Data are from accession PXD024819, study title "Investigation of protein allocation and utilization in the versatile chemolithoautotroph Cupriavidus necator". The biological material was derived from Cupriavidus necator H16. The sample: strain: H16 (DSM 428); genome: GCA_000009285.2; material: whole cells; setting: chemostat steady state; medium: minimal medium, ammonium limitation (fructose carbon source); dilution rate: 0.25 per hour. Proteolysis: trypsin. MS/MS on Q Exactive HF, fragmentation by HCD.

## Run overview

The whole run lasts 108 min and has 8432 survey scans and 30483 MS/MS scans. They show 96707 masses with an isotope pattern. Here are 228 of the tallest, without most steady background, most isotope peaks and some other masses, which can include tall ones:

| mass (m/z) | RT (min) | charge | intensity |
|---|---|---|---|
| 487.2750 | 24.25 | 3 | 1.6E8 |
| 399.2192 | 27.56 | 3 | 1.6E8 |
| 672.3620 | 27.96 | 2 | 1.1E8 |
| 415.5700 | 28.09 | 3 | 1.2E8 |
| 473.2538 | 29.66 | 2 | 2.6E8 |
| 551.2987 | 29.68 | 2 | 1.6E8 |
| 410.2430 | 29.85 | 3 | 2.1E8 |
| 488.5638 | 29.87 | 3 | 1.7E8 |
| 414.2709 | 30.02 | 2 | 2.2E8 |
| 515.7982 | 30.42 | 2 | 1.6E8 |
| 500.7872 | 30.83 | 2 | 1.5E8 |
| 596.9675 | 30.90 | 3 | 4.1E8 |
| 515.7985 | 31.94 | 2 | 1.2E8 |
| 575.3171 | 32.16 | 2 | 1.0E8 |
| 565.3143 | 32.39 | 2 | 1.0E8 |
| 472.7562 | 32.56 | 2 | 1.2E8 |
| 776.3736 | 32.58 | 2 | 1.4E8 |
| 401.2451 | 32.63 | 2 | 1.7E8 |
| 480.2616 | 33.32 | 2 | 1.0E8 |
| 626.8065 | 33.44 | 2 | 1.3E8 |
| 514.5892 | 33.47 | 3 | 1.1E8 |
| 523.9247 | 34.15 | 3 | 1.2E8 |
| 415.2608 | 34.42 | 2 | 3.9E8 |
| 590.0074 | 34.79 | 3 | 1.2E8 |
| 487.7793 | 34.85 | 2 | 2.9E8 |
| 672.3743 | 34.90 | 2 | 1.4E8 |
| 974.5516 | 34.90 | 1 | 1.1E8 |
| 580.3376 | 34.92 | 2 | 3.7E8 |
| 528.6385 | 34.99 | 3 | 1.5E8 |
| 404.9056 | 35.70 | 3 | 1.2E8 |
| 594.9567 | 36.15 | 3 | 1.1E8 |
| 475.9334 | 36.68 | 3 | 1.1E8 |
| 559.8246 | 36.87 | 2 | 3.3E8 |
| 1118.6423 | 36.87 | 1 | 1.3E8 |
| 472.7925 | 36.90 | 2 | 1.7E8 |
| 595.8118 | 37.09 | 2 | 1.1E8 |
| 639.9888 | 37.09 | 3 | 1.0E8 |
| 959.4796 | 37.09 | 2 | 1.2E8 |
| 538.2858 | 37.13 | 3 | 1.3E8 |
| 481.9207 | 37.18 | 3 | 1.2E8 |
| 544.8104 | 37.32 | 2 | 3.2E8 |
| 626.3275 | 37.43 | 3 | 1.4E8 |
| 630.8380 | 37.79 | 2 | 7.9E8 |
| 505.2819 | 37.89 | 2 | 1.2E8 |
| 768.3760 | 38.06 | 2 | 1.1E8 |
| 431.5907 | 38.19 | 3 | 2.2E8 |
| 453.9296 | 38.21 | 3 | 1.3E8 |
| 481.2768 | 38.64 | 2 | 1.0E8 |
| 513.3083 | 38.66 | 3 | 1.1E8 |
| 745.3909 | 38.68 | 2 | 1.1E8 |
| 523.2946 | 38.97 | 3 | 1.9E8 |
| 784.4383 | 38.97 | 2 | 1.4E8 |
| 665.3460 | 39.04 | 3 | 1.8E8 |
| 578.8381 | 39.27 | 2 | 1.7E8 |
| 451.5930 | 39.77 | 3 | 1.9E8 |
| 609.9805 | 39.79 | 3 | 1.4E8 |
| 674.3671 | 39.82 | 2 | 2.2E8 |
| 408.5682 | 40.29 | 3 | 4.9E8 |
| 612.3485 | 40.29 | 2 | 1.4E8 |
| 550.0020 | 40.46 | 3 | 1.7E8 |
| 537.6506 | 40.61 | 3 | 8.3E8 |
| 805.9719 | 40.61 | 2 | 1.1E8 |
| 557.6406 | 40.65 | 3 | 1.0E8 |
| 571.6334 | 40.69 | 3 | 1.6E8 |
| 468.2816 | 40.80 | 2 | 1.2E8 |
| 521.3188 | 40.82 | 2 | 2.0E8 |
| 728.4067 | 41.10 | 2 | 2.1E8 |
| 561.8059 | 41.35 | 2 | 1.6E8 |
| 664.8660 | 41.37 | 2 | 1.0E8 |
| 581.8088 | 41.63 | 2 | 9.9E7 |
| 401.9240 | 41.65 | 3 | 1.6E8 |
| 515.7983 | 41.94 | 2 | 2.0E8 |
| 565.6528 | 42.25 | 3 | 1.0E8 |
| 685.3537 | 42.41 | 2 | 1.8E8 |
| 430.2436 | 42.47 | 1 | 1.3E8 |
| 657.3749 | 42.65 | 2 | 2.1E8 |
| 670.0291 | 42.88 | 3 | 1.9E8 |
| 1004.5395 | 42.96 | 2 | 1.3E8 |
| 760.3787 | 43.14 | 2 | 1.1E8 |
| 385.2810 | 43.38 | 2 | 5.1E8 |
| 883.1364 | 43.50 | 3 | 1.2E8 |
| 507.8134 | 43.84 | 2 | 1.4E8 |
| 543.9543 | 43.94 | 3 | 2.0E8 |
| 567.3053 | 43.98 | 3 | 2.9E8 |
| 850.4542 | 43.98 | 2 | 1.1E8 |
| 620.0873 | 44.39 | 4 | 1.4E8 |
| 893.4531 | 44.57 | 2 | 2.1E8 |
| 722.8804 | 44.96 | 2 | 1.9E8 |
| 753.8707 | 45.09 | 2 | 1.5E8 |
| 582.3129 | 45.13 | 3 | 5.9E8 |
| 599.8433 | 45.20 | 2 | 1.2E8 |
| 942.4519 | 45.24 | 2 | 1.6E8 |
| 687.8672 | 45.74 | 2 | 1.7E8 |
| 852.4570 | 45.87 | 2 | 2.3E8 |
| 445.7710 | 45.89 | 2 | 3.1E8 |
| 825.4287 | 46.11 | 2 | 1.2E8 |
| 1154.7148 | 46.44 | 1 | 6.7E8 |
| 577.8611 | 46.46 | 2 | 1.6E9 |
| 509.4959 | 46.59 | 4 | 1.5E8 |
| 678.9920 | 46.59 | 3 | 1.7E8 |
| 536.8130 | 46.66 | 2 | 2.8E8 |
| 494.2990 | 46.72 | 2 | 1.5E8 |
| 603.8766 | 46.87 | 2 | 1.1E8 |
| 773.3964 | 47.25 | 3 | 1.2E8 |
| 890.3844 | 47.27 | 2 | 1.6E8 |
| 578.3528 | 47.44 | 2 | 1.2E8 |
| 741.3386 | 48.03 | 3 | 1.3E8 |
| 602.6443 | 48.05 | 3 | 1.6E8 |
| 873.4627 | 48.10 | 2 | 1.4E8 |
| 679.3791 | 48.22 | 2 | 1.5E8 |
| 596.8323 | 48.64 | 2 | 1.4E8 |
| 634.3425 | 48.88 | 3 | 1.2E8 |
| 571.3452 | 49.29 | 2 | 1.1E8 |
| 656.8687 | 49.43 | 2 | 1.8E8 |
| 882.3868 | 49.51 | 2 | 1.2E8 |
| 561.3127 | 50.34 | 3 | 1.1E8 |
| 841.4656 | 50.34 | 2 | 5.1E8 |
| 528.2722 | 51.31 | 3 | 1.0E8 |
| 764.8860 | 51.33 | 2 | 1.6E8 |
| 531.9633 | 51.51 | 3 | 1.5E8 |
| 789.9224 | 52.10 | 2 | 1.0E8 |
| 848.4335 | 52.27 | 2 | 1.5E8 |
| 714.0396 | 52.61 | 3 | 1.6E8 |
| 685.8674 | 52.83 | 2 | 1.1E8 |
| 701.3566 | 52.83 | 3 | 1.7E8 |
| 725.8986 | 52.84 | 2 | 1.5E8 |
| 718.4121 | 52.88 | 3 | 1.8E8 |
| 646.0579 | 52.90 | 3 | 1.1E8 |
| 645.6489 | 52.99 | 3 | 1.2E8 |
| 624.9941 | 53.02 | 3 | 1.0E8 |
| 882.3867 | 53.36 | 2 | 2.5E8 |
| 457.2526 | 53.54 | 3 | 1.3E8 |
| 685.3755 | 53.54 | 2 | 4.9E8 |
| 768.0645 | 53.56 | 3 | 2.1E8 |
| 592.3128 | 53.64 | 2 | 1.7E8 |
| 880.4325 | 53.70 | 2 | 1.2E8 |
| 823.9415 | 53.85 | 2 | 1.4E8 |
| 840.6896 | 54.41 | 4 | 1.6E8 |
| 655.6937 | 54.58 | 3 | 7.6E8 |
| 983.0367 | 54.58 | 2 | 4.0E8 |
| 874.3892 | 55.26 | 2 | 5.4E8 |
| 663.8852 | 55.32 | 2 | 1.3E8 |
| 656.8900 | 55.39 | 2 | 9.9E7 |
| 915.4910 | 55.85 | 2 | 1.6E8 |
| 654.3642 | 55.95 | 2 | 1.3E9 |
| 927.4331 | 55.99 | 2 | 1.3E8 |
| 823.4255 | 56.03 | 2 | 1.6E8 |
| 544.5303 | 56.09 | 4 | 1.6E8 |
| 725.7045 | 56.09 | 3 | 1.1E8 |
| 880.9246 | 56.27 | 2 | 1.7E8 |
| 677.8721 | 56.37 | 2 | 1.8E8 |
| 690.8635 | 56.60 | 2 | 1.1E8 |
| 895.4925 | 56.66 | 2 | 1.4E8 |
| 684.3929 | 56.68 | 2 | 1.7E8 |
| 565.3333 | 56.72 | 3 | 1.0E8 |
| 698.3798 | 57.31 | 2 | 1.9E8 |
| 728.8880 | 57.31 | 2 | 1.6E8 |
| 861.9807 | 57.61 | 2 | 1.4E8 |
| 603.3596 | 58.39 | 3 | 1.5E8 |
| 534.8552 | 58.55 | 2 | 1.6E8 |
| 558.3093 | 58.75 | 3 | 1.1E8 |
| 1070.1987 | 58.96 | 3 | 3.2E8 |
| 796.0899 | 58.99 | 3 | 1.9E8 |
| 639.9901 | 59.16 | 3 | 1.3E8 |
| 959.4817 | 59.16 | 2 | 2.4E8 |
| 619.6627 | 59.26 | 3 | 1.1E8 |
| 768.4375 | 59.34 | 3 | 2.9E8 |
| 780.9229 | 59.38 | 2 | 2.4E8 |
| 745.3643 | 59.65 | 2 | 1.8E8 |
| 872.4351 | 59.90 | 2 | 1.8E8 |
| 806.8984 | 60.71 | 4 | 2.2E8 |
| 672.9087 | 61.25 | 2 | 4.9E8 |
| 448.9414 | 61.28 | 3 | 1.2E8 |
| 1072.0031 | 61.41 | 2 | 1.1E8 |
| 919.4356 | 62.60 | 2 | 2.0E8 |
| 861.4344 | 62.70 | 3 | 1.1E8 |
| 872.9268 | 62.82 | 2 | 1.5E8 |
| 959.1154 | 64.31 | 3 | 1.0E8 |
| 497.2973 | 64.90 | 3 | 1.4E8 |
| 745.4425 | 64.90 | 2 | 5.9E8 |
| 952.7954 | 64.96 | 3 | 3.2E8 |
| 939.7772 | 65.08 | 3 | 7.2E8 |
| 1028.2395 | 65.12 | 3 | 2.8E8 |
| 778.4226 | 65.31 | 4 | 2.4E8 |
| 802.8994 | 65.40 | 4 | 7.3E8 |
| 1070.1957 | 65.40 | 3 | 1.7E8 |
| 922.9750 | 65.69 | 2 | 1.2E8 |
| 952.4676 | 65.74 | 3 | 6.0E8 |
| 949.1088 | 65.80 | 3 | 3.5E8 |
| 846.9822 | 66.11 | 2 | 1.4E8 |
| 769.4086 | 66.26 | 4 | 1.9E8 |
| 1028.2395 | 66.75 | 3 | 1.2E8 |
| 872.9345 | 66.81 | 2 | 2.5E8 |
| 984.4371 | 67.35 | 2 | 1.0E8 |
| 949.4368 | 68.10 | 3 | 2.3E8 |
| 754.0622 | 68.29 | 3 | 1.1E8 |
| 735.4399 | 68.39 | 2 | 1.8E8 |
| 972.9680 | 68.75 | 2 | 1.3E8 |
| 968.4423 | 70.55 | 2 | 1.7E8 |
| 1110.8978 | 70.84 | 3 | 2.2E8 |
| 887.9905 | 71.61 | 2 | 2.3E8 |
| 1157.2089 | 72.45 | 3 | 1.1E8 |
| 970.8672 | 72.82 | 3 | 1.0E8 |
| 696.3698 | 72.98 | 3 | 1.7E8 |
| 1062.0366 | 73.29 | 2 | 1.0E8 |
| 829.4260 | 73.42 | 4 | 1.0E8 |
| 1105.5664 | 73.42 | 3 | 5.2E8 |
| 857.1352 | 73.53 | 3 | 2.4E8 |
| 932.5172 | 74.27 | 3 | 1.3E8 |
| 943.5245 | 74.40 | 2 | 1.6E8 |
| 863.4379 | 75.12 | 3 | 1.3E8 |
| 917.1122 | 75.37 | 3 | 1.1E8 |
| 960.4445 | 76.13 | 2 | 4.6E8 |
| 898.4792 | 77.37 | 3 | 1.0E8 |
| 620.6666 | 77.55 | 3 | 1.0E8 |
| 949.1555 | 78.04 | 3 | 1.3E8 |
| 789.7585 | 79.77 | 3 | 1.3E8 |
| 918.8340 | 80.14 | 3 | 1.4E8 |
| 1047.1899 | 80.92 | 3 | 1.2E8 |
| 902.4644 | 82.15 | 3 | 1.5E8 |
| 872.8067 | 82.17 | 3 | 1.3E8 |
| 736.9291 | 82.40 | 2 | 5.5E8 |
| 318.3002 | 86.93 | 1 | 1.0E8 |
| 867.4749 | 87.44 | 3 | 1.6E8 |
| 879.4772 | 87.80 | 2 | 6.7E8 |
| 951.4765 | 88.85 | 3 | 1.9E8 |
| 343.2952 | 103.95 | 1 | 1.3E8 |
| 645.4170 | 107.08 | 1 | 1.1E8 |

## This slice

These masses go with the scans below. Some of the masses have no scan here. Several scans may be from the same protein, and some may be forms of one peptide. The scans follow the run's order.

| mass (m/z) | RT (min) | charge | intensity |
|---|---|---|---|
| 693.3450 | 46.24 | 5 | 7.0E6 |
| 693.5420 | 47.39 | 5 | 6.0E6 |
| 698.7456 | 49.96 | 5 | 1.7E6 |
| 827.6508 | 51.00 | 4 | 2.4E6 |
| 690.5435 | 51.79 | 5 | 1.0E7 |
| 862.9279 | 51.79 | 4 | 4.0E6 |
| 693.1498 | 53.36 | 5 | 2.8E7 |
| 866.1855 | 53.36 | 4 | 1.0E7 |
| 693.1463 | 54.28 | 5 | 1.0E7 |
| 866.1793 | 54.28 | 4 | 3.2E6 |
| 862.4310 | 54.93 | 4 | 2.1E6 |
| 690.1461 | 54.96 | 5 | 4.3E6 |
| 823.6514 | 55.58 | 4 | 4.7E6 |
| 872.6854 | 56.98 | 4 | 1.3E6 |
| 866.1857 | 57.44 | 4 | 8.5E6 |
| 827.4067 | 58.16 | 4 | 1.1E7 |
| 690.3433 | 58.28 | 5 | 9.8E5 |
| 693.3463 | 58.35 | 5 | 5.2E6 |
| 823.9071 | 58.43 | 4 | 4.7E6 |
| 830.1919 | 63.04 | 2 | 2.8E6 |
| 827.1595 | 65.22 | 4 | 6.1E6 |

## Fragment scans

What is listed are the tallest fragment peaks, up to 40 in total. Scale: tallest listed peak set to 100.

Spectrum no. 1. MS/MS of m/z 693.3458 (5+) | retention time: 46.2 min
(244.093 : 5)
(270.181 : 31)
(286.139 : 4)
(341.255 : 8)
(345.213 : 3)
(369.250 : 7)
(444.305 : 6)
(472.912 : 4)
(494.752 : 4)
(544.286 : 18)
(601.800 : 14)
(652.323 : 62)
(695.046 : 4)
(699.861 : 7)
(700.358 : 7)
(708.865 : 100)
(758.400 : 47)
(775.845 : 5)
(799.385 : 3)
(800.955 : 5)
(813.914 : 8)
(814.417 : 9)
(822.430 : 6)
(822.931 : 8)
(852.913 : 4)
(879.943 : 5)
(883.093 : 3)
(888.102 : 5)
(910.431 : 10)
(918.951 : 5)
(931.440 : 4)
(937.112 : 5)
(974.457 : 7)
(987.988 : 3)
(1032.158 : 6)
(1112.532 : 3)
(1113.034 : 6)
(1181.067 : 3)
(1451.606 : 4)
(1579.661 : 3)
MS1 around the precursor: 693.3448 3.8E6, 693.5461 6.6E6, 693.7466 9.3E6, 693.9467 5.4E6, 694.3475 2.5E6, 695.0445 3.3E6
Ion assignments: y3 +LRR = 444.305, y7^2 = 494.752, y8^2 +V = 544.286, y9^2 +D = 601.800, y10^2 +T = 652.323, y11^2 +L = 708.865, y11^3 = 472.912, y12^2 +V = 758.400, y13^2 +Q = 822.430, y14^2 +D = 879.943, y18^2 = 1112.532, y19^2 +H = 1181.067, y22^3 +TTV = 888.102, y23^3 +M(ox) = 937.112, y26^3 +N(deam)GL = 1032.158, b3 +LGV = 270.181, b4 +V = 369.250, b16^2 = 852.913, b17^2 +D = 910.431, b18^2 +Q = 974.457, y11-H2O^2 = 699.861, y11-NH3^2 = 700.358, y13-NH3^2 = 813.914, a4 = 341.255, int. DQ = 244.093, int. N(deam)GL = 286.139, y13-NH3^2 13C = 814.417, y13^2 13C = 822.931, y18^2 13C = 1113.034
Sequence: LGVVN(deam)GLM(ox)TTVHSYTNDQVLTDVYHEDLRR (moderate); else LGVVNGLM(ox)TTVHSYTN(deam)DQVLTDVYHEDLRR (very weak)
The site of the modification is ambiguous.

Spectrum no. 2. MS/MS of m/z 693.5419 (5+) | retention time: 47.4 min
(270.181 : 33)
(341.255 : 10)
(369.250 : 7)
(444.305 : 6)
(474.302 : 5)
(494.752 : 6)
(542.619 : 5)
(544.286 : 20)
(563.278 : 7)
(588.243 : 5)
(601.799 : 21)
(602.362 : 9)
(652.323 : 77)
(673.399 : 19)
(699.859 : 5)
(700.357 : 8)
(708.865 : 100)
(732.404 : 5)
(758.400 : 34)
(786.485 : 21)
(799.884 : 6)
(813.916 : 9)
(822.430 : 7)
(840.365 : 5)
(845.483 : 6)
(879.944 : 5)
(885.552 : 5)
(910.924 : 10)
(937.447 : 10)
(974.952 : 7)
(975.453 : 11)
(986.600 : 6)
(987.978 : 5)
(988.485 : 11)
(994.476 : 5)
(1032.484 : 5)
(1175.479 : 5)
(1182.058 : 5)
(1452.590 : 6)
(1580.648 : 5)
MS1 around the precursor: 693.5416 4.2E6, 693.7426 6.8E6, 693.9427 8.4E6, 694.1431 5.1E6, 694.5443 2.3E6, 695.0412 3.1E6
Ion assignments: y3 +LRR = 444.305, y7^2 = 494.752, y8^2 +V = 544.286, y9^2 +D = 601.799, y10^2 +T = 652.323, y11^2 +L = 708.865, y12^2 +V = 758.400, y13^2 +Q = 822.430, y14^2 +D = 879.944, y16^2 +TN(deam) = 987.978, y26^3 = 1032.484, b3 +LGV = 270.181, b4 +V = 369.250, b17^2 = 910.924, b18^2 +Q = 974.952, y11-H2O^2 = 699.859, y11-NH3^2 = 700.357, y13-NH3^2 = 813.916, a4 = 341.255, b18^2 13C = 975.453, y16^2 13C = 988.485
Sequence: LGVVN(deam)GLM(ox)TTVHSYTN(deam)DQVLTDVYHEDLRR (moderate)

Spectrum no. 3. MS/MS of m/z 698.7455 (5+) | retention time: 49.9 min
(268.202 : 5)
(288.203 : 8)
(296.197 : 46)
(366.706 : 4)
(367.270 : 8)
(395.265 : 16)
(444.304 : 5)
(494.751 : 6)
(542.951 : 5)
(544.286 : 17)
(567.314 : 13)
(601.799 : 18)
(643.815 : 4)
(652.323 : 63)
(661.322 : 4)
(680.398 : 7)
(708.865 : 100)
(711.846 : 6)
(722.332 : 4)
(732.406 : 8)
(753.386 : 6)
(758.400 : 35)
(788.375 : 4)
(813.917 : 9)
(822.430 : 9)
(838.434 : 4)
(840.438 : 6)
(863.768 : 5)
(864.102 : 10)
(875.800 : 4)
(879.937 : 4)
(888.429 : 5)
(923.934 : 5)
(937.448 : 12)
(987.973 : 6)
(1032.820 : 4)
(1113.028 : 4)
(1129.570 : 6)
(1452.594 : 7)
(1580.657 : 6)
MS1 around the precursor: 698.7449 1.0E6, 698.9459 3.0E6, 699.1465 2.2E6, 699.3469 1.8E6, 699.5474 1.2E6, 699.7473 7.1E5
Ion assignments: y3 +LRR = 444.304, y7^2 = 494.751, y8^2 +V = 544.286, y9^2 +D = 601.799, y10^2 +T = 652.323, y11^2 +L = 708.865, y12^2 +V = 758.400, y13^2 +Q = 822.430, y14^2 +D = 879.937, b17^2 = 923.934, b18^2 +Q = 987.973, y10-NH3^2 = 643.815, y13-NH3^2 = 813.917
Sequence: (fo)-LGVVNGLM(ox)TTVHSYTNDQVLTDVYHEDLRR (very weak)

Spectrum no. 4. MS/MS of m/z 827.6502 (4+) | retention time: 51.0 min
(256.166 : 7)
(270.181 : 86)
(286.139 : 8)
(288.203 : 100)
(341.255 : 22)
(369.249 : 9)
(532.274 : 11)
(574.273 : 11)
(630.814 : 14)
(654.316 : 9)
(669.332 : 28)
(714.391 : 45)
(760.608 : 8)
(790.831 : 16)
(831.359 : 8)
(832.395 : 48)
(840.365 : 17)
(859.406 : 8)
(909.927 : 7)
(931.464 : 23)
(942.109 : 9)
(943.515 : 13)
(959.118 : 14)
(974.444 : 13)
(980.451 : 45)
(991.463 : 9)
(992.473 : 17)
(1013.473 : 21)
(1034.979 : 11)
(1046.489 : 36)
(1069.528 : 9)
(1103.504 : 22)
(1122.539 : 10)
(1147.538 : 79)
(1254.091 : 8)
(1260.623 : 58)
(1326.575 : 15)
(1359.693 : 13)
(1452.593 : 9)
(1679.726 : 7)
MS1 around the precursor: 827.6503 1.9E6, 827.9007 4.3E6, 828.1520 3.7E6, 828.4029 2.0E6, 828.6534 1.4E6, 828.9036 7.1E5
Ion assignments: y2 +LR = 288.203, y4 +ED = 532.274, y5 +H = 669.332, y6 +Y = 832.395, y7 +V = 931.464, y8 +D = 1046.489, y9 +T = 1147.538, y9^2 = 574.273, y10 +L = 1260.623, y10^2 = 630.814, y11 +V = 1359.693, y14^2 +N(deam)DQ = 859.406, y15^2 +T = 909.927, y16^2 +Y = 991.463, y17^2 +S = 1034.979, y18^2 +H = 1103.504, y21^2 +TTV = 1254.091, y24^3 +GLM(ox) = 942.109, y25^3 +N(deam) = 980.451, y26^3 +V = 1013.473, b3 +LGV = 270.181, b4 +V = 369.249, b21-H2O^2 = 1122.539, a4 = 341.255, int. GVV = 256.166, int. N(deam)GL = 286.139
Sequence: LGVVN(deam)GLM(ox)TTVHSYTN(deam)DQVLTDVYHEDLR (strong); else LGVVN(deam)GLM(ox)TTVHSYTNDQ(deam)VLTDVYHEDLR (very weak)
The site of the modification is ambiguous.

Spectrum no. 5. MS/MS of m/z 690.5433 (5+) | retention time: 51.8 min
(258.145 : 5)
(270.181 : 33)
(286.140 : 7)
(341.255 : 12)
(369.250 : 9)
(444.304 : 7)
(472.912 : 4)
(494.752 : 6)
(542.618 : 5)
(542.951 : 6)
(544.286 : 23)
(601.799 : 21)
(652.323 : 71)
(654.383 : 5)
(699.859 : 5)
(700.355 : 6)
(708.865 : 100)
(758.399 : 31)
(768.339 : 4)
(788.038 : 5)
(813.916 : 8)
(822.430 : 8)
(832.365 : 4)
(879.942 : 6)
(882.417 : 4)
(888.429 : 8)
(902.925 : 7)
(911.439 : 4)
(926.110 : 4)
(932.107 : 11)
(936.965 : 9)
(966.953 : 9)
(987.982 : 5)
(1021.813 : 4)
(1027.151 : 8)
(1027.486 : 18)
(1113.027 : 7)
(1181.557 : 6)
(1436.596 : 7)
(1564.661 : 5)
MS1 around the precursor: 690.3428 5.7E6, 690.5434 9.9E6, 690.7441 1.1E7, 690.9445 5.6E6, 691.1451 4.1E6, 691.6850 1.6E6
Ion assignments: y3 +LRR = 444.304, y7^2 = 494.752, y8^2 +V = 544.286, y9^2 +D = 601.799, y10^2 +T = 652.323, y11^2 +L = 708.865, y11^3 = 472.912, y12^2 +V = 758.399, y13^2 +Q = 822.430, y14^2 +D = 879.942, y16^2 +TN(deam) = 987.982, y18^2 +SY = 1113.027, y19^2 +H = 1181.557, y19^3 = 788.038, y22^3 +TTV = 888.429, y23^3 +M = 932.107, b3 +LGV = 270.181, b4 +V = 369.250, y11-H2O^2 = 699.859, y11-NH3^2 = 700.355, y13-NH3^2 = 813.916, a4 = 341.255
Sequence: LGVVNGLMTTVHSYTN(deam)DQVLTDVYHEDLRR selected as M+2 (weak); else LGVVN(deam)GLMTTVHSYTNDQVLTDVYHEDLRR selected as M+2 (weak)

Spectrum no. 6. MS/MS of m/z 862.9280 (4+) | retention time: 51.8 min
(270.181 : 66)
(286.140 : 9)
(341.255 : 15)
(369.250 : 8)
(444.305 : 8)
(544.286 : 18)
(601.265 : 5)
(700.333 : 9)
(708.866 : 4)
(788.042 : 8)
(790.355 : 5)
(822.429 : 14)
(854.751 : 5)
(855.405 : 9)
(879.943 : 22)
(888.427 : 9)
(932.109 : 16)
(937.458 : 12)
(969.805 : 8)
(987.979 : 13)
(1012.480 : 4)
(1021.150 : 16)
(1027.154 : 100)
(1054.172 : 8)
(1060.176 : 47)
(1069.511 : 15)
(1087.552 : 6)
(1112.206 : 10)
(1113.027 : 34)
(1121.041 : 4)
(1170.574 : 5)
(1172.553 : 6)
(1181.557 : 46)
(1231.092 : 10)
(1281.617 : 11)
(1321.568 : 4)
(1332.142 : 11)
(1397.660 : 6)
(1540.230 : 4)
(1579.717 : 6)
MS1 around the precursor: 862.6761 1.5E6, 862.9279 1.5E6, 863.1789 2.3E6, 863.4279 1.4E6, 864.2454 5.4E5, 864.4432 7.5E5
Ion assignments: y3 +LRR = 444.305, y8^2 = 544.286, y11^2 +LTD = 708.866, y13^2 +QV = 822.429, y14^2 +D = 879.943, y15^2 +N(deam) = 937.458, y16^2 +T = 987.979, y17^2 +Y = 1069.511, y18^2 +S = 1113.027, y19^2 +H = 1181.557, y19^3 = 788.042, y20^2 +V = 1231.092, y21^2 +T = 1281.617, y21^3 = 854.751, y22^2 +T = 1332.142, y22^3 = 888.427, y23^2 +M = 1397.660, y23^3 = 932.109, y24^3 +L = 969.805, b3 +LGV = 270.181, b4 +V = 369.250, y19-H2O^2 = 1172.553, a4 = 341.255
Sequence: LGVVNGLMTTVHSYTN(deam)DQVLTDVYHEDLRR selected as M+2 (strong)

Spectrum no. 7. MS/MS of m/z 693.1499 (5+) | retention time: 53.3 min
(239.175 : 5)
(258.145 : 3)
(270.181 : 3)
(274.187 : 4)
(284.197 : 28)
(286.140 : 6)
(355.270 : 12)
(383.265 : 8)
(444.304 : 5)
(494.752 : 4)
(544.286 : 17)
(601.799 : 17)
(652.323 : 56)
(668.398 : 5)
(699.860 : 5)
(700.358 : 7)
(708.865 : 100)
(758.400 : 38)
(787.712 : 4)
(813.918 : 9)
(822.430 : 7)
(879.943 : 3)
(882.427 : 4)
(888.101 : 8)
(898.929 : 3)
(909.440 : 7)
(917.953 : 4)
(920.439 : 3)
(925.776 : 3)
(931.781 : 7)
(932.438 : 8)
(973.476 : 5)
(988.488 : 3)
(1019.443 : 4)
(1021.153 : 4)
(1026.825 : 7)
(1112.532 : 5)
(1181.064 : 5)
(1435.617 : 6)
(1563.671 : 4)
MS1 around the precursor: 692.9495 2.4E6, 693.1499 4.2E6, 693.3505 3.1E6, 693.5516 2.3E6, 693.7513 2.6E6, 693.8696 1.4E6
Ion assignments: y3 +LRR = 444.304, y7 = 988.488, y7^2 = 494.752, y8^2 +V = 544.286, y9^2 +D = 601.799, y10^2 +T = 652.323, y11^2 +L = 708.865, y12^2 +V = 758.400, y13^2 +Q = 822.430, y14^2 +D = 879.943, y18^2 = 1112.532, y19^2 +H = 1181.064, y19^3 = 787.712, y22^3 +TTV = 888.101, b3 +LGV = 270.181, y11-H2O^2 = 699.860, y11-NH3^2 = 700.358, y13-NH3^2 = 813.918
Sequence: LGVVNGLM(ox)TTVHSYTNDQVLTDVYHEDLRR (strong)

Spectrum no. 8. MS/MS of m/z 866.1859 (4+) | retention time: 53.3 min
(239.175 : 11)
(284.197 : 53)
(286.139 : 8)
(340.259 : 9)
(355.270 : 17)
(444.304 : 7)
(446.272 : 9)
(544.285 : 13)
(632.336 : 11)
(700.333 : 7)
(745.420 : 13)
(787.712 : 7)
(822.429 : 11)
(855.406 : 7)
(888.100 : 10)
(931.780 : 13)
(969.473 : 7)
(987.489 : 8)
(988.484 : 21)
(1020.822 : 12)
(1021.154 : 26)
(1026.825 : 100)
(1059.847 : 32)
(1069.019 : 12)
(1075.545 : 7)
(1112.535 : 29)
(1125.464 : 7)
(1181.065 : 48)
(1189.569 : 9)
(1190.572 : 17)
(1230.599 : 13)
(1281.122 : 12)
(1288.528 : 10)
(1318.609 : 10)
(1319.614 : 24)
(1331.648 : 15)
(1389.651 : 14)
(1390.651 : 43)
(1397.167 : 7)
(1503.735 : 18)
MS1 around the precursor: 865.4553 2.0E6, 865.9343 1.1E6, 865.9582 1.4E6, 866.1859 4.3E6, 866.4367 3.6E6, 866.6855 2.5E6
The same neutral mass as scan 7, at another charge and at about the same time. Recurring here: that scan's y3, y8^2, y13^2, y18^2, y19^2, y19^3 and y22^3.
Ion assignments: y3 +LRR = 444.304, y8^2 = 544.285, y13^2 = 822.429, y16^2 +TND = 987.489, y17^2 +Y = 1069.019, y18^2 +S = 1112.535, y19^2 +H = 1181.065, y19^3 = 787.712, y20^2 +V = 1230.599, y21^2 +T = 1281.122, y22^2 +T = 1331.648, y22^3 = 888.100
Sequence: LGVVNGLM(ox)TTVHSYTNDQVLTDVYHEDLRR (strong)

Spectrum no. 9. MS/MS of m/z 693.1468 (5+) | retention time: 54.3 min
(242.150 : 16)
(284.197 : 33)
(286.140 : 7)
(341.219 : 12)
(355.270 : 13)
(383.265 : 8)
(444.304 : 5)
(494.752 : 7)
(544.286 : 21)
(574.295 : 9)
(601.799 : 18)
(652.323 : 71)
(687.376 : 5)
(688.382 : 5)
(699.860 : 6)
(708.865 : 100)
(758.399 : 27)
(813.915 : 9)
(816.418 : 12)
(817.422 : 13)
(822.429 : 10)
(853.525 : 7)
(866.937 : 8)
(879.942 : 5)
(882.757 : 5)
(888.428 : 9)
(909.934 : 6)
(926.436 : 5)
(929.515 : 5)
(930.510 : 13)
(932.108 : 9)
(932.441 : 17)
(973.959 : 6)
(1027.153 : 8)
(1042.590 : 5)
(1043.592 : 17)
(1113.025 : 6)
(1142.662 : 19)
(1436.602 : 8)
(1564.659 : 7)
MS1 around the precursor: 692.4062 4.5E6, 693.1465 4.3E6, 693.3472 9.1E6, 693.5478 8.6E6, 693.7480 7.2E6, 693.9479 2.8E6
Same precursor as scan 7. Recurring here: scan 7's y7^2, y8^2, y9^2, y10^2, y11^2, y12^2, y13^2 and y14^2.
Ion assignments: y3 +LRR = 444.304, y7^2 = 494.752, y8^2 +V = 544.286, y9^2 +D = 601.799, y10^2 +T = 652.323, y11^2 +L = 708.865, y12^2 +V = 758.399, y13^2 +Q = 822.429, y14^2 +D = 879.942, b17^2 = 909.934, b18^2 +Q = 973.959, y11-H2O^2 = 699.860, y13-NH3^2 = 813.915
Sequence: LGVVNGLM(ox)TTVHSYTNDQVLTDVYHEDLRR (strong)
Probably mixed in: LQVLLELGVEGGR/2 at m/z 691.90, with b2 = 242.150, b3 = 341.219, y6 = 574.295, y7 = 687.376, y8 = 816.418, y10 = 1042.590

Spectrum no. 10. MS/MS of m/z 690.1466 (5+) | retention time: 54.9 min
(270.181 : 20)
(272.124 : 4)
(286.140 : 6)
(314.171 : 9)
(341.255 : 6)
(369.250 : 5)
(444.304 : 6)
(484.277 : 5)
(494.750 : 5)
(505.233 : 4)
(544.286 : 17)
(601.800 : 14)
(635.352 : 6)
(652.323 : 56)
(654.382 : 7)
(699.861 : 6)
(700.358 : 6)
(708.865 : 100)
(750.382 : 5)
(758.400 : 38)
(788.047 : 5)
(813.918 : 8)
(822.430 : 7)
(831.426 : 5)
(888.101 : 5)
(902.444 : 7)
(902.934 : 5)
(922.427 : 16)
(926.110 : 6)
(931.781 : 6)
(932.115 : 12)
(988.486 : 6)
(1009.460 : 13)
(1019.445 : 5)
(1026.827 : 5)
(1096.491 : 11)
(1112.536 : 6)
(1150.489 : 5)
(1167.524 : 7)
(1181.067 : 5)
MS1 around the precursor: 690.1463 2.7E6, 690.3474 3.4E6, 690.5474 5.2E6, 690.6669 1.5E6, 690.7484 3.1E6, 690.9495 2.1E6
Against scan 9, this peptide measures about 15.00 Da lighter. The peaks in common include that scan's y3, y7^2, y8^2, y9^2, y10^2, y11^2, y12^2 and y13^2.
Ion assignments: y3 +LRR = 444.304, y7^2 = 494.750, y8^2 +V = 544.286, y9^2 +D = 601.800, y10^2 +T = 652.323, y11^2 +L = 708.865, y12^2 +V = 758.400, y13^2 +Q = 822.430, y18^2 = 1112.536, y19^2 +H = 1181.067, y22^3 +TTV = 888.101, y23^3 +M = 931.781, y26^3 +N(deam)GL = 1026.827, b3 +LGV = 270.181, b4 +V = 369.250, b5 +N(deam) = 484.277, b7 +GL = 654.382, y11-H2O^2 = 699.861, y11-NH3^2 = 700.358, y13-NH3^2 = 813.918, a4 = 341.255, int. VN(deam)G = 272.124, int. N(deam)GL = 286.140, int. VVN(deam) = 314.171, y23^3 13C = 932.115
Sequence: LGVVN(deam)GLMTTVHSYTNDQVLTDVYHEDLRR (very strong)

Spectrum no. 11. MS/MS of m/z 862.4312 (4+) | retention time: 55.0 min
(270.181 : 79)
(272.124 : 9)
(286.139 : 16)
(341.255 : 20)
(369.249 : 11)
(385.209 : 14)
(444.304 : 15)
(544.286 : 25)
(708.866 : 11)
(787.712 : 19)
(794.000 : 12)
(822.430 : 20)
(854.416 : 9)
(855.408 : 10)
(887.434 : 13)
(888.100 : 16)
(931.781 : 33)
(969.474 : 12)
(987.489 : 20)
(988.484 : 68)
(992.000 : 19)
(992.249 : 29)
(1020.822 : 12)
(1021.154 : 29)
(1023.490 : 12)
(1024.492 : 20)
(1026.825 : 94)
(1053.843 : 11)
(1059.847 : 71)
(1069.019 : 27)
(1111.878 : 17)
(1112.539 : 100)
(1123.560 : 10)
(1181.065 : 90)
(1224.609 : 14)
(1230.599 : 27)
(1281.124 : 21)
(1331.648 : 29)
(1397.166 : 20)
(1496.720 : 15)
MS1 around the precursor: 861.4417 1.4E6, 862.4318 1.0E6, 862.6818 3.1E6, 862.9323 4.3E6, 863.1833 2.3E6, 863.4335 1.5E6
Same neutral mass as scan 10, in a different charge state and at about the same time. Recurring here: that scan's y8^2, y11^2, y13^2, y18^2, y19^2, y22^3, y23^3 and y26^3.
Ion assignments: y3 +LRR = 444.304, y8^2 = 544.286, y11^2 +LTD = 708.866, y13^2 +QV = 822.430, y16^2 +TND = 987.489, y17^2 +Y = 1069.019, y18^2 +S = 1112.539, y19^2 +H = 1181.065, y19^3 = 787.712, y20^2 +V = 1230.599, y21^2 +T = 1281.124, y21^3 = 854.416, y22^2 +T = 1331.648, y22^3 = 888.100, y23^2 +M = 1397.166, y23^3 = 931.781, y24^3 +L = 969.474, y26^3 +N(deam)G = 1026.825, y27^3 +V = 1059.847, y29^3 +GV = 1111.878, b3 +LGV = 270.181, b4 +V = 369.249, a4 = 341.255, int. VN(deam)G = 272.124, int. N(deam)GL = 286.139, int. VN(deam)GL = 385.209
Sequence: LGVVN(deam)GLMTTVHSYTNDQVLTDVYHEDLRR (strong)

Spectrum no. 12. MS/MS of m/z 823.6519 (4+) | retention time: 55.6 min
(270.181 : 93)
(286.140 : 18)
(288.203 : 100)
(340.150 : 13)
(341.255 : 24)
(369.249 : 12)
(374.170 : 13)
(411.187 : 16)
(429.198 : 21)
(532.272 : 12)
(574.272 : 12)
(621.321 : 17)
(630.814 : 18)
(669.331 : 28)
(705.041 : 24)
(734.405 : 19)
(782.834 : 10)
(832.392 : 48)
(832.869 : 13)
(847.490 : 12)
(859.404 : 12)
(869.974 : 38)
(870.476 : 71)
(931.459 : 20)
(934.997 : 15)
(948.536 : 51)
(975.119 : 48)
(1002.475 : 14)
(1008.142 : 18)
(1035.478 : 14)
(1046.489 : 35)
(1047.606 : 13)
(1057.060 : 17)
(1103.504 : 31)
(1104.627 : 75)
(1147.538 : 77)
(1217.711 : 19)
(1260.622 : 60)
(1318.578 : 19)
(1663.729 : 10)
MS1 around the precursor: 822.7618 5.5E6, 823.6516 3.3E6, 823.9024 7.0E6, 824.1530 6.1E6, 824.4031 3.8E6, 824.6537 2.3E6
Relative to scan 4, this peptide measures about 15.99 Da lighter. The peaks in common include that scan's y7, y8, y9, y9^2, y10, y10^2, y14^2 and y18^2. Moved by the same mass, divided by the ion's charge: that scan's y25^3 to 975.119, y26^3 to 1008.142.
Ion assignments: y2 +LR = 288.203, y4 +ED = 532.272, y5 +H = 669.331, y6 +Y = 832.392, y7 +V = 931.459, y8 +D = 1046.489, y9 +T = 1147.538, y9^2 = 574.272, y10 +L = 1260.622, y10^2 = 630.814, y14^2 = 859.404, y18^2 = 1103.504, y25^3 = 975.119, y26^3 +V = 1008.142, b3 +LGV = 270.181, b4 +V = 369.249, a4 = 341.255, int. N(deam)GL = 286.140
Sequence: LGVVN(deam)GLMTTVHSYTN(deam)DQVLTDVYHEDLR (moderate); else LGVVN(deam)GLMTTVHSYTNDQ(deam)VLTDVYHEDLR (very weak)
The site of the modification is ambiguous.

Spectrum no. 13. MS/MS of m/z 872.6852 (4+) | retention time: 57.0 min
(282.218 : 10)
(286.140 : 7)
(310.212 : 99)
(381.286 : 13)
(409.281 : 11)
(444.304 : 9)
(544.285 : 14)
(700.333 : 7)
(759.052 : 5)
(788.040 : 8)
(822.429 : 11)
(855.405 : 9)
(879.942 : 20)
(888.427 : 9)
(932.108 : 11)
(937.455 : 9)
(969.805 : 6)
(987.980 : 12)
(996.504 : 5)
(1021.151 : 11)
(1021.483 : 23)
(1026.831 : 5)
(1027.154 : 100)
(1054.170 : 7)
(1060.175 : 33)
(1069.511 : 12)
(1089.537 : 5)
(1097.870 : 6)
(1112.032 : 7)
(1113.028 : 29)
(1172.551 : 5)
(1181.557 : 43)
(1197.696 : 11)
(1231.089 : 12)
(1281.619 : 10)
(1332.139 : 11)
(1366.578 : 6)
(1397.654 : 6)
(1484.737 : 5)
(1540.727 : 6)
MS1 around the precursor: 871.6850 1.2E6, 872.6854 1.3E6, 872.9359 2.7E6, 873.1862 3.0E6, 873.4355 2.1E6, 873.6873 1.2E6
Ion assignments: -
Sequence: not identified

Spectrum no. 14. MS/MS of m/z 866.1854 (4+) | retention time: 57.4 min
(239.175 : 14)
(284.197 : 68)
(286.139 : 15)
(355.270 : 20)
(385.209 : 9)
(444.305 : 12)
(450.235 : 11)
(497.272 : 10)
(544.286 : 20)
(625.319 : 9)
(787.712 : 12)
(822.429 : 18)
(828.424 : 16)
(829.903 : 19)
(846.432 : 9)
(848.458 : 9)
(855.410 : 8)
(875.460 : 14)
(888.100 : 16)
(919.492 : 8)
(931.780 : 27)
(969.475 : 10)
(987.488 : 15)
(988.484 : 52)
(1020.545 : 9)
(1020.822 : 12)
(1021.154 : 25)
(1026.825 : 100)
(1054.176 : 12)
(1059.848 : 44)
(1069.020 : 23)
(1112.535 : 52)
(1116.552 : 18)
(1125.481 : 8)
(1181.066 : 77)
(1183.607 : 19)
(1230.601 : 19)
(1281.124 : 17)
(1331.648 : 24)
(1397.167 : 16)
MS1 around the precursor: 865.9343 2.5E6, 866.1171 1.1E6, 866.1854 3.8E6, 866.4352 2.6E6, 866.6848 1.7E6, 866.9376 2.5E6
The same neutral mass as scan 7, in a different charge state, but 4 min later. Recurring here: scan 7's y3, y8^2, y13^2, y18^2, y19^2, y19^3 and y22^3.
Ion assignments: y3 +LRR = 444.305, y8^2 = 544.286, y13^2 = 822.429, y16^2 +TND = 987.488, y17^2 +Y = 1069.020, y18^2 +S = 1112.535, y19^2 +H = 1181.066, y19^3 = 787.712, y20^2 +V = 1230.601, y21^2 +T = 1281.124, y22^2 +T = 1331.648, y22^3 = 888.100
Sequence: LGVVNGLM(ox)TTVHSYTNDQVLTDVYHEDLRR (strong)

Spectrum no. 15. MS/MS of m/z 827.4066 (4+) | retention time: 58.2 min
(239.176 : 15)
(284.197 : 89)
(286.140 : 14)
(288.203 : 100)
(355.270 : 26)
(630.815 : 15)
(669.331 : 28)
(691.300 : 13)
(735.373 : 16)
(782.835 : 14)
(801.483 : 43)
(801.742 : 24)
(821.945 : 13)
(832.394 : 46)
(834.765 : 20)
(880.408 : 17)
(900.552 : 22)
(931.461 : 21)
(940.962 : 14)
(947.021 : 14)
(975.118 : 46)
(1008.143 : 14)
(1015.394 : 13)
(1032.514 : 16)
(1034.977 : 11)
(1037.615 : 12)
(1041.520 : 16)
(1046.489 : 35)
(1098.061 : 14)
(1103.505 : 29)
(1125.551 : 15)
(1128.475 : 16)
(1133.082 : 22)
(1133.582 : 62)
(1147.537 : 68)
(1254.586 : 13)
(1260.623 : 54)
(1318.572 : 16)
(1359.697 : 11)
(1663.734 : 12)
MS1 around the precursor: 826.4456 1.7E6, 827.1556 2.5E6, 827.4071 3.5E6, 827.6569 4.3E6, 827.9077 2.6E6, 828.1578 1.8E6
Against scan 4, the neutral mass is about 0.97 Da lighter. Recurring here: scan 4's y7, y8, y9, y10, y10^2, y11, y17^2 and y18^2.
Ion assignments: y2 +LR = 288.203, y5 +HED = 669.331, y6 +Y = 832.394, y7 +V = 931.461, y8 +D = 1046.489, y9 +T = 1147.537, y10 +L = 1260.623, y10^2 = 630.815, y11 +V = 1359.697, y17^2 = 1034.977, y18^2 +H = 1103.505, y12-H2O^2 = 735.373
Sequence: LGVVNGLM(ox)TTVHSYTN(deam)DQVLTDVYHEDLR (moderate); else LGVVNGLM(ox)TTVHSYTNDQ(deam)VLTDVYHEDLR (very weak)
The site of the modification is ambiguous.

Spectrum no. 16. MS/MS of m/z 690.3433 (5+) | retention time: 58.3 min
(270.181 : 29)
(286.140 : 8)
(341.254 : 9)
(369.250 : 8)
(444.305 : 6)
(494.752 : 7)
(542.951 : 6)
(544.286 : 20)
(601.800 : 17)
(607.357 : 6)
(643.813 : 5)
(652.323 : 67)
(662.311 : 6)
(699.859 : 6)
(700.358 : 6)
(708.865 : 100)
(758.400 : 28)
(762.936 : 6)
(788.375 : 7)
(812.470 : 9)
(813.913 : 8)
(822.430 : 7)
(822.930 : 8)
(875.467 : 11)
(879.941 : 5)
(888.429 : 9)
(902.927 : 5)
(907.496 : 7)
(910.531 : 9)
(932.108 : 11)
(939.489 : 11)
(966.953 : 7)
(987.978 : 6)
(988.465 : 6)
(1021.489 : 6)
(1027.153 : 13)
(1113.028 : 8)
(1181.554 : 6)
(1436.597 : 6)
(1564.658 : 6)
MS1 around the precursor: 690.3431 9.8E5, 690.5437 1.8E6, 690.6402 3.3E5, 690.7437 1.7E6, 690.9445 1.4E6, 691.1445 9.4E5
Relative to scan 10, the neutral mass is about 0.98 Da heavier. Recurring here: that scan's y3, y7^2, y8^2, y9^2, y10^2, y11^2, y12^2 and y13^2. Shifted by that mass, divided by the ion's charge: scan 10's y18^2 to 1113.028, y19^2 to 1181.554, y22^3 to 888.429, y23^3 to 932.108, y26^3 to 1027.153.
Ion assignments: y3 +LRR = 444.305, y7^2 = 494.752, y8^2 +V = 544.286, y9^2 +D = 601.800, y10^2 +T = 652.323, y11^2 +L = 708.865, y12^2 +V = 758.400, y13^2 +Q = 822.430, y14^2 +D = 879.941, y16^2 +TN(deam) = 987.978, y18^2 +SY = 1113.028, y19^2 +H = 1181.554, y22^3 +TTV = 888.429, y23^3 +M = 932.108, y26^3 +N(deam)GL = 1027.153, b3 +LGV = 270.181, b4 +V = 369.250, b17^2 = 902.927, b18^2 +Q = 966.953, y10-NH3^2 = 643.813, y11-H2O^2 = 699.859, y11-NH3^2 = 700.358, y13-NH3^2 = 813.913, a4 = 341.254, int. N(deam)GL = 286.140, y13^2 13C = 822.930
Sequence: LGVVN(deam)GLMTTVHSYTN(deam)DQVLTDVYHEDLRR (strong)

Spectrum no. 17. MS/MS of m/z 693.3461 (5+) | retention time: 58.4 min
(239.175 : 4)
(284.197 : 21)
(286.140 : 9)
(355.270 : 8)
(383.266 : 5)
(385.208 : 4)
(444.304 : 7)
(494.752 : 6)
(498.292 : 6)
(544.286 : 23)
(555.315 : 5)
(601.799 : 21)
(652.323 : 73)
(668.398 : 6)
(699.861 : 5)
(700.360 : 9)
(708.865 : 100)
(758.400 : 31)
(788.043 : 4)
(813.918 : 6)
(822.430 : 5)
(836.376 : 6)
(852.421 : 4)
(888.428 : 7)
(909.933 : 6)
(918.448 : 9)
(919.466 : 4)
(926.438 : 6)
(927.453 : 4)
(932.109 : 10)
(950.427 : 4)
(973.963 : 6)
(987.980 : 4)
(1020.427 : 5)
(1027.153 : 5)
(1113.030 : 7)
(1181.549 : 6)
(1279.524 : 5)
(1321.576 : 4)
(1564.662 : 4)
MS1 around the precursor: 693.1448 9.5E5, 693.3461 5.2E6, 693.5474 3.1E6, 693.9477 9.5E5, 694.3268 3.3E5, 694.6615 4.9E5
Compared with scan 8, this peptide measures about 0.98 Da heavier. Recurring here: that scan's y3, y8^2 and y13^2. Shifted by that mass, divided by the ion's charge: scan 8's y16^2 to 987.980, y18^2 to 1113.030, y19^2 to 1181.549, y19^3 to 788.043, y22^3 to 888.428.
Ion assignments: y3 +LRR = 444.304, y7^2 = 494.752, y8^2 +V = 544.286, y9^2 +D = 601.799, y10^2 +T = 652.323, y11^2 +L = 708.865, y12^2 +V = 758.400, y13^2 +Q = 822.430, y16^2 +TN(deam)D = 987.980, y18^2 +SY = 1113.030, y19^2 +H = 1181.549, y19^3 = 788.043, y22^3 +TTV = 888.428, y11-H2O^2 = 699.861, y13-NH3^2 = 813.918
Sequence: LGVVNGLM(ox)TTVHSYTN(deam)DQVLTDVYHEDLRR (moderate); else LGVVN(deam)GLM(ox)TTVHSYTNDQVLTDVYHEDLRR (very weak)
The site of the modification is ambiguous.

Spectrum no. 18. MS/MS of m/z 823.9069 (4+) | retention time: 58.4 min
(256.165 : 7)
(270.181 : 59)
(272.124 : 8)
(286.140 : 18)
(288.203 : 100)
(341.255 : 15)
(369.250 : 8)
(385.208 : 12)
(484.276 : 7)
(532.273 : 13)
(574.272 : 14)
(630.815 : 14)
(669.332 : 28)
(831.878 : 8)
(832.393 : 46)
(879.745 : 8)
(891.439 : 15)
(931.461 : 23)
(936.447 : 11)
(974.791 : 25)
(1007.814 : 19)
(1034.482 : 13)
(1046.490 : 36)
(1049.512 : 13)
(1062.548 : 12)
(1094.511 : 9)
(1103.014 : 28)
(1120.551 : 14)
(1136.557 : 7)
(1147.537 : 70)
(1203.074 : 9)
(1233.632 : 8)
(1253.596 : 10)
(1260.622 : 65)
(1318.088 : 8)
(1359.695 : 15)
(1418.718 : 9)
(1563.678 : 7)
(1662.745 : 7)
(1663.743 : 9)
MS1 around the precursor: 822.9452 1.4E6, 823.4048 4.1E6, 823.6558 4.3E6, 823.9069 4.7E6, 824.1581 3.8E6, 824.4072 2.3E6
Ion assignments: y2 +LR = 288.203, y4 +ED = 532.273, y5 +H = 669.332, y6 +Y = 832.393, y7 +V = 931.461, y8 +D = 1046.490, y9 +T = 1147.537, y9^2 = 574.272, y10 +L = 1260.622, y10^2 = 630.815, y11 +V = 1359.695, y17^2 = 1034.482, y18^2 +H = 1103.014, y20^2 +TV = 1203.074, y21^2 +T = 1253.596, y22^3 +M = 879.745, y24^3 +GL = 936.447, y25^3 +N(deam) = 974.791, y26^3 +V = 1007.814, b3 +LGV = 270.181, b4 +V = 369.250, b5 +N(deam) = 484.276, y18-NH3^2 = 1094.511, a4 = 341.255, int. GVV = 256.165, int. VN(deam)G = 272.124, int. N(deam)GL = 286.140, int. VN(deam)GL = 385.208
Sequence: LGVVN(deam)GLMTTVHSYTNDQVLTDVYHEDLR selected as M+2 (strong)

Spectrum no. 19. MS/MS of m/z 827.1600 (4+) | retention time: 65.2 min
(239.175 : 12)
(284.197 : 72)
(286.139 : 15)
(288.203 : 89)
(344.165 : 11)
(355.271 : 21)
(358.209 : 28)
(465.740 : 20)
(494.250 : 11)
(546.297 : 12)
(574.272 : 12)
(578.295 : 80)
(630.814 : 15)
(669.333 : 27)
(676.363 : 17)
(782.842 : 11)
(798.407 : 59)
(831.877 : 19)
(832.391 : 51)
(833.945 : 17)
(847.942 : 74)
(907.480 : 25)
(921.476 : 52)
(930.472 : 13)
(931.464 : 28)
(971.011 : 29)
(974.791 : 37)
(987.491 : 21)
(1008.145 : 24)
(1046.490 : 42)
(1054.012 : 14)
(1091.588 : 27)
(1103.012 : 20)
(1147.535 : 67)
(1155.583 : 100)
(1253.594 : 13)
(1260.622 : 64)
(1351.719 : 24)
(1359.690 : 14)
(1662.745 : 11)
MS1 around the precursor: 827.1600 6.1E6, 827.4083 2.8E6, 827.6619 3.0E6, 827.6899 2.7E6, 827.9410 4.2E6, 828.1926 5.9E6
Against scan 4, this peptide measures about 1.96 Da lighter. Recurring here: that scan's y6, y7, y8, y9, y9^2, y10, y10^2 and y11.
Ion assignments: y2 +LR = 288.203, y5 +HED = 669.333, y6 +Y = 832.391, y7 +V = 931.464, y8 +D = 1046.490, y9 +T = 1147.535, y9^2 = 574.272, y10 +L = 1260.622, y10^2 = 630.814, y11 +V = 1359.690, y18^2 = 1103.012, y21^2 +TTV = 1253.594
Sequence: LGVVNGLM(ox)TTVHSYTNDQVLTDVYHEDLR (strong)

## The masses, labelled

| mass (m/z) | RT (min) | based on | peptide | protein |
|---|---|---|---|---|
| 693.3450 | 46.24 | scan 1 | LGVVN(deam)GLM(ox)TTVHSYTNDQVLTDVYHEDLRR (site uncertain) | cbbGP |
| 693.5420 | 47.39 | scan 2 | LGVVN(deam)GLM(ox)TTVHSYTN(deam)DQVLTDVYHEDLRR (uncertain) | cbbGP, if the peptide is right |
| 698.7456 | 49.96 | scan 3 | (fo)-LGVVNGLM(ox)TTVHSYTNDQVLTDVYHEDLRR (only a guess) | cbbGP, if the peptide is right |
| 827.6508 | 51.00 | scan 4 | LGVVN(deam)GLM(ox)TTVHSYTN(deam)DQVLTDVYHEDLR (site uncertain) | cbbGP |
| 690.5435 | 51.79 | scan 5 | LGVVNGLMTTVHSYTN(deam)DQVLTDVYHEDLRR selected as M+2 (uncertain) | cbbGP |
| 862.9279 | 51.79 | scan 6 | LGVVNGLMTTVHSYTN(deam)DQVLTDVYHEDLRR selected as M+2 | cbbGP |
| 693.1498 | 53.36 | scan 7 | LGVVNGLM(ox)TTVHSYTNDQVLTDVYHEDLRR | cbbGP |
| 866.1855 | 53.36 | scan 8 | LGVVNGLM(ox)TTVHSYTNDQVLTDVYHEDLRR | cbbGP |
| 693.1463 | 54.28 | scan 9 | LGVVNGLM(ox)TTVHSYTNDQVLTDVYHEDLRR | cbbGP |
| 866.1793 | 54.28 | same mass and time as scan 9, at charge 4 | LGVVNGLM(ox)TTVHSYTNDQVLTDVYHEDLRR | cbbGP |
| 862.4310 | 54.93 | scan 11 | LGVVN(deam)GLMTTVHSYTNDQVLTDVYHEDLRR | cbbGP |
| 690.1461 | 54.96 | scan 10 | LGVVN(deam)GLMTTVHSYTNDQVLTDVYHEDLRR | cbbGP |
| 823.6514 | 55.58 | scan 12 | LGVVN(deam)GLMTTVHSYTN(deam)DQVLTDVYHEDLR (uncertain) | cbbGP, if the peptide is right |
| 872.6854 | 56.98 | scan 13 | unlabelled | - |
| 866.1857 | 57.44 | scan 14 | LGVVNGLM(ox)TTVHSYTNDQVLTDVYHEDLRR | cbbGP |
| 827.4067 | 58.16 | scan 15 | LGVVNGLM(ox)TTVHSYTN(deam)DQVLTDVYHEDLR (uncertain) | cbbGP, if the peptide is right |
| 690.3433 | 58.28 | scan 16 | LGVVN(deam)GLMTTVHSYTN(deam)DQVLTDVYHEDLRR | cbbGP |
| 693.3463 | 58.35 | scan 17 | LGVVNGLM(ox)TTVHSYTN(deam)DQVLTDVYHEDLRR (uncertain) | cbbGP, if the peptide is right |
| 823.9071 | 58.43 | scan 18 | LGVVN(deam)GLMTTVHSYTNDQVLTDVYHEDLR selected as M+2 | cbbGP |
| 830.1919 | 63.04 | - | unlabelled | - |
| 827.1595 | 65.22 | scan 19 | LGVVNGLM(ox)TTVHSYTNDQVLTDVYHEDLR | cbbGP |

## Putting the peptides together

- Scans 1, 4, 5, 6, 7, 8, 9, 10, 11, 14, 16, 18 and 19: 2 peptides of Glyceraldehyde-3-phosphate dehydrogenase, plasmid (cbbGP, P50322). These scans cover residues 171-200 of its 336 residues. Scans 2, 3, 12, 15 and 17 may belong here too.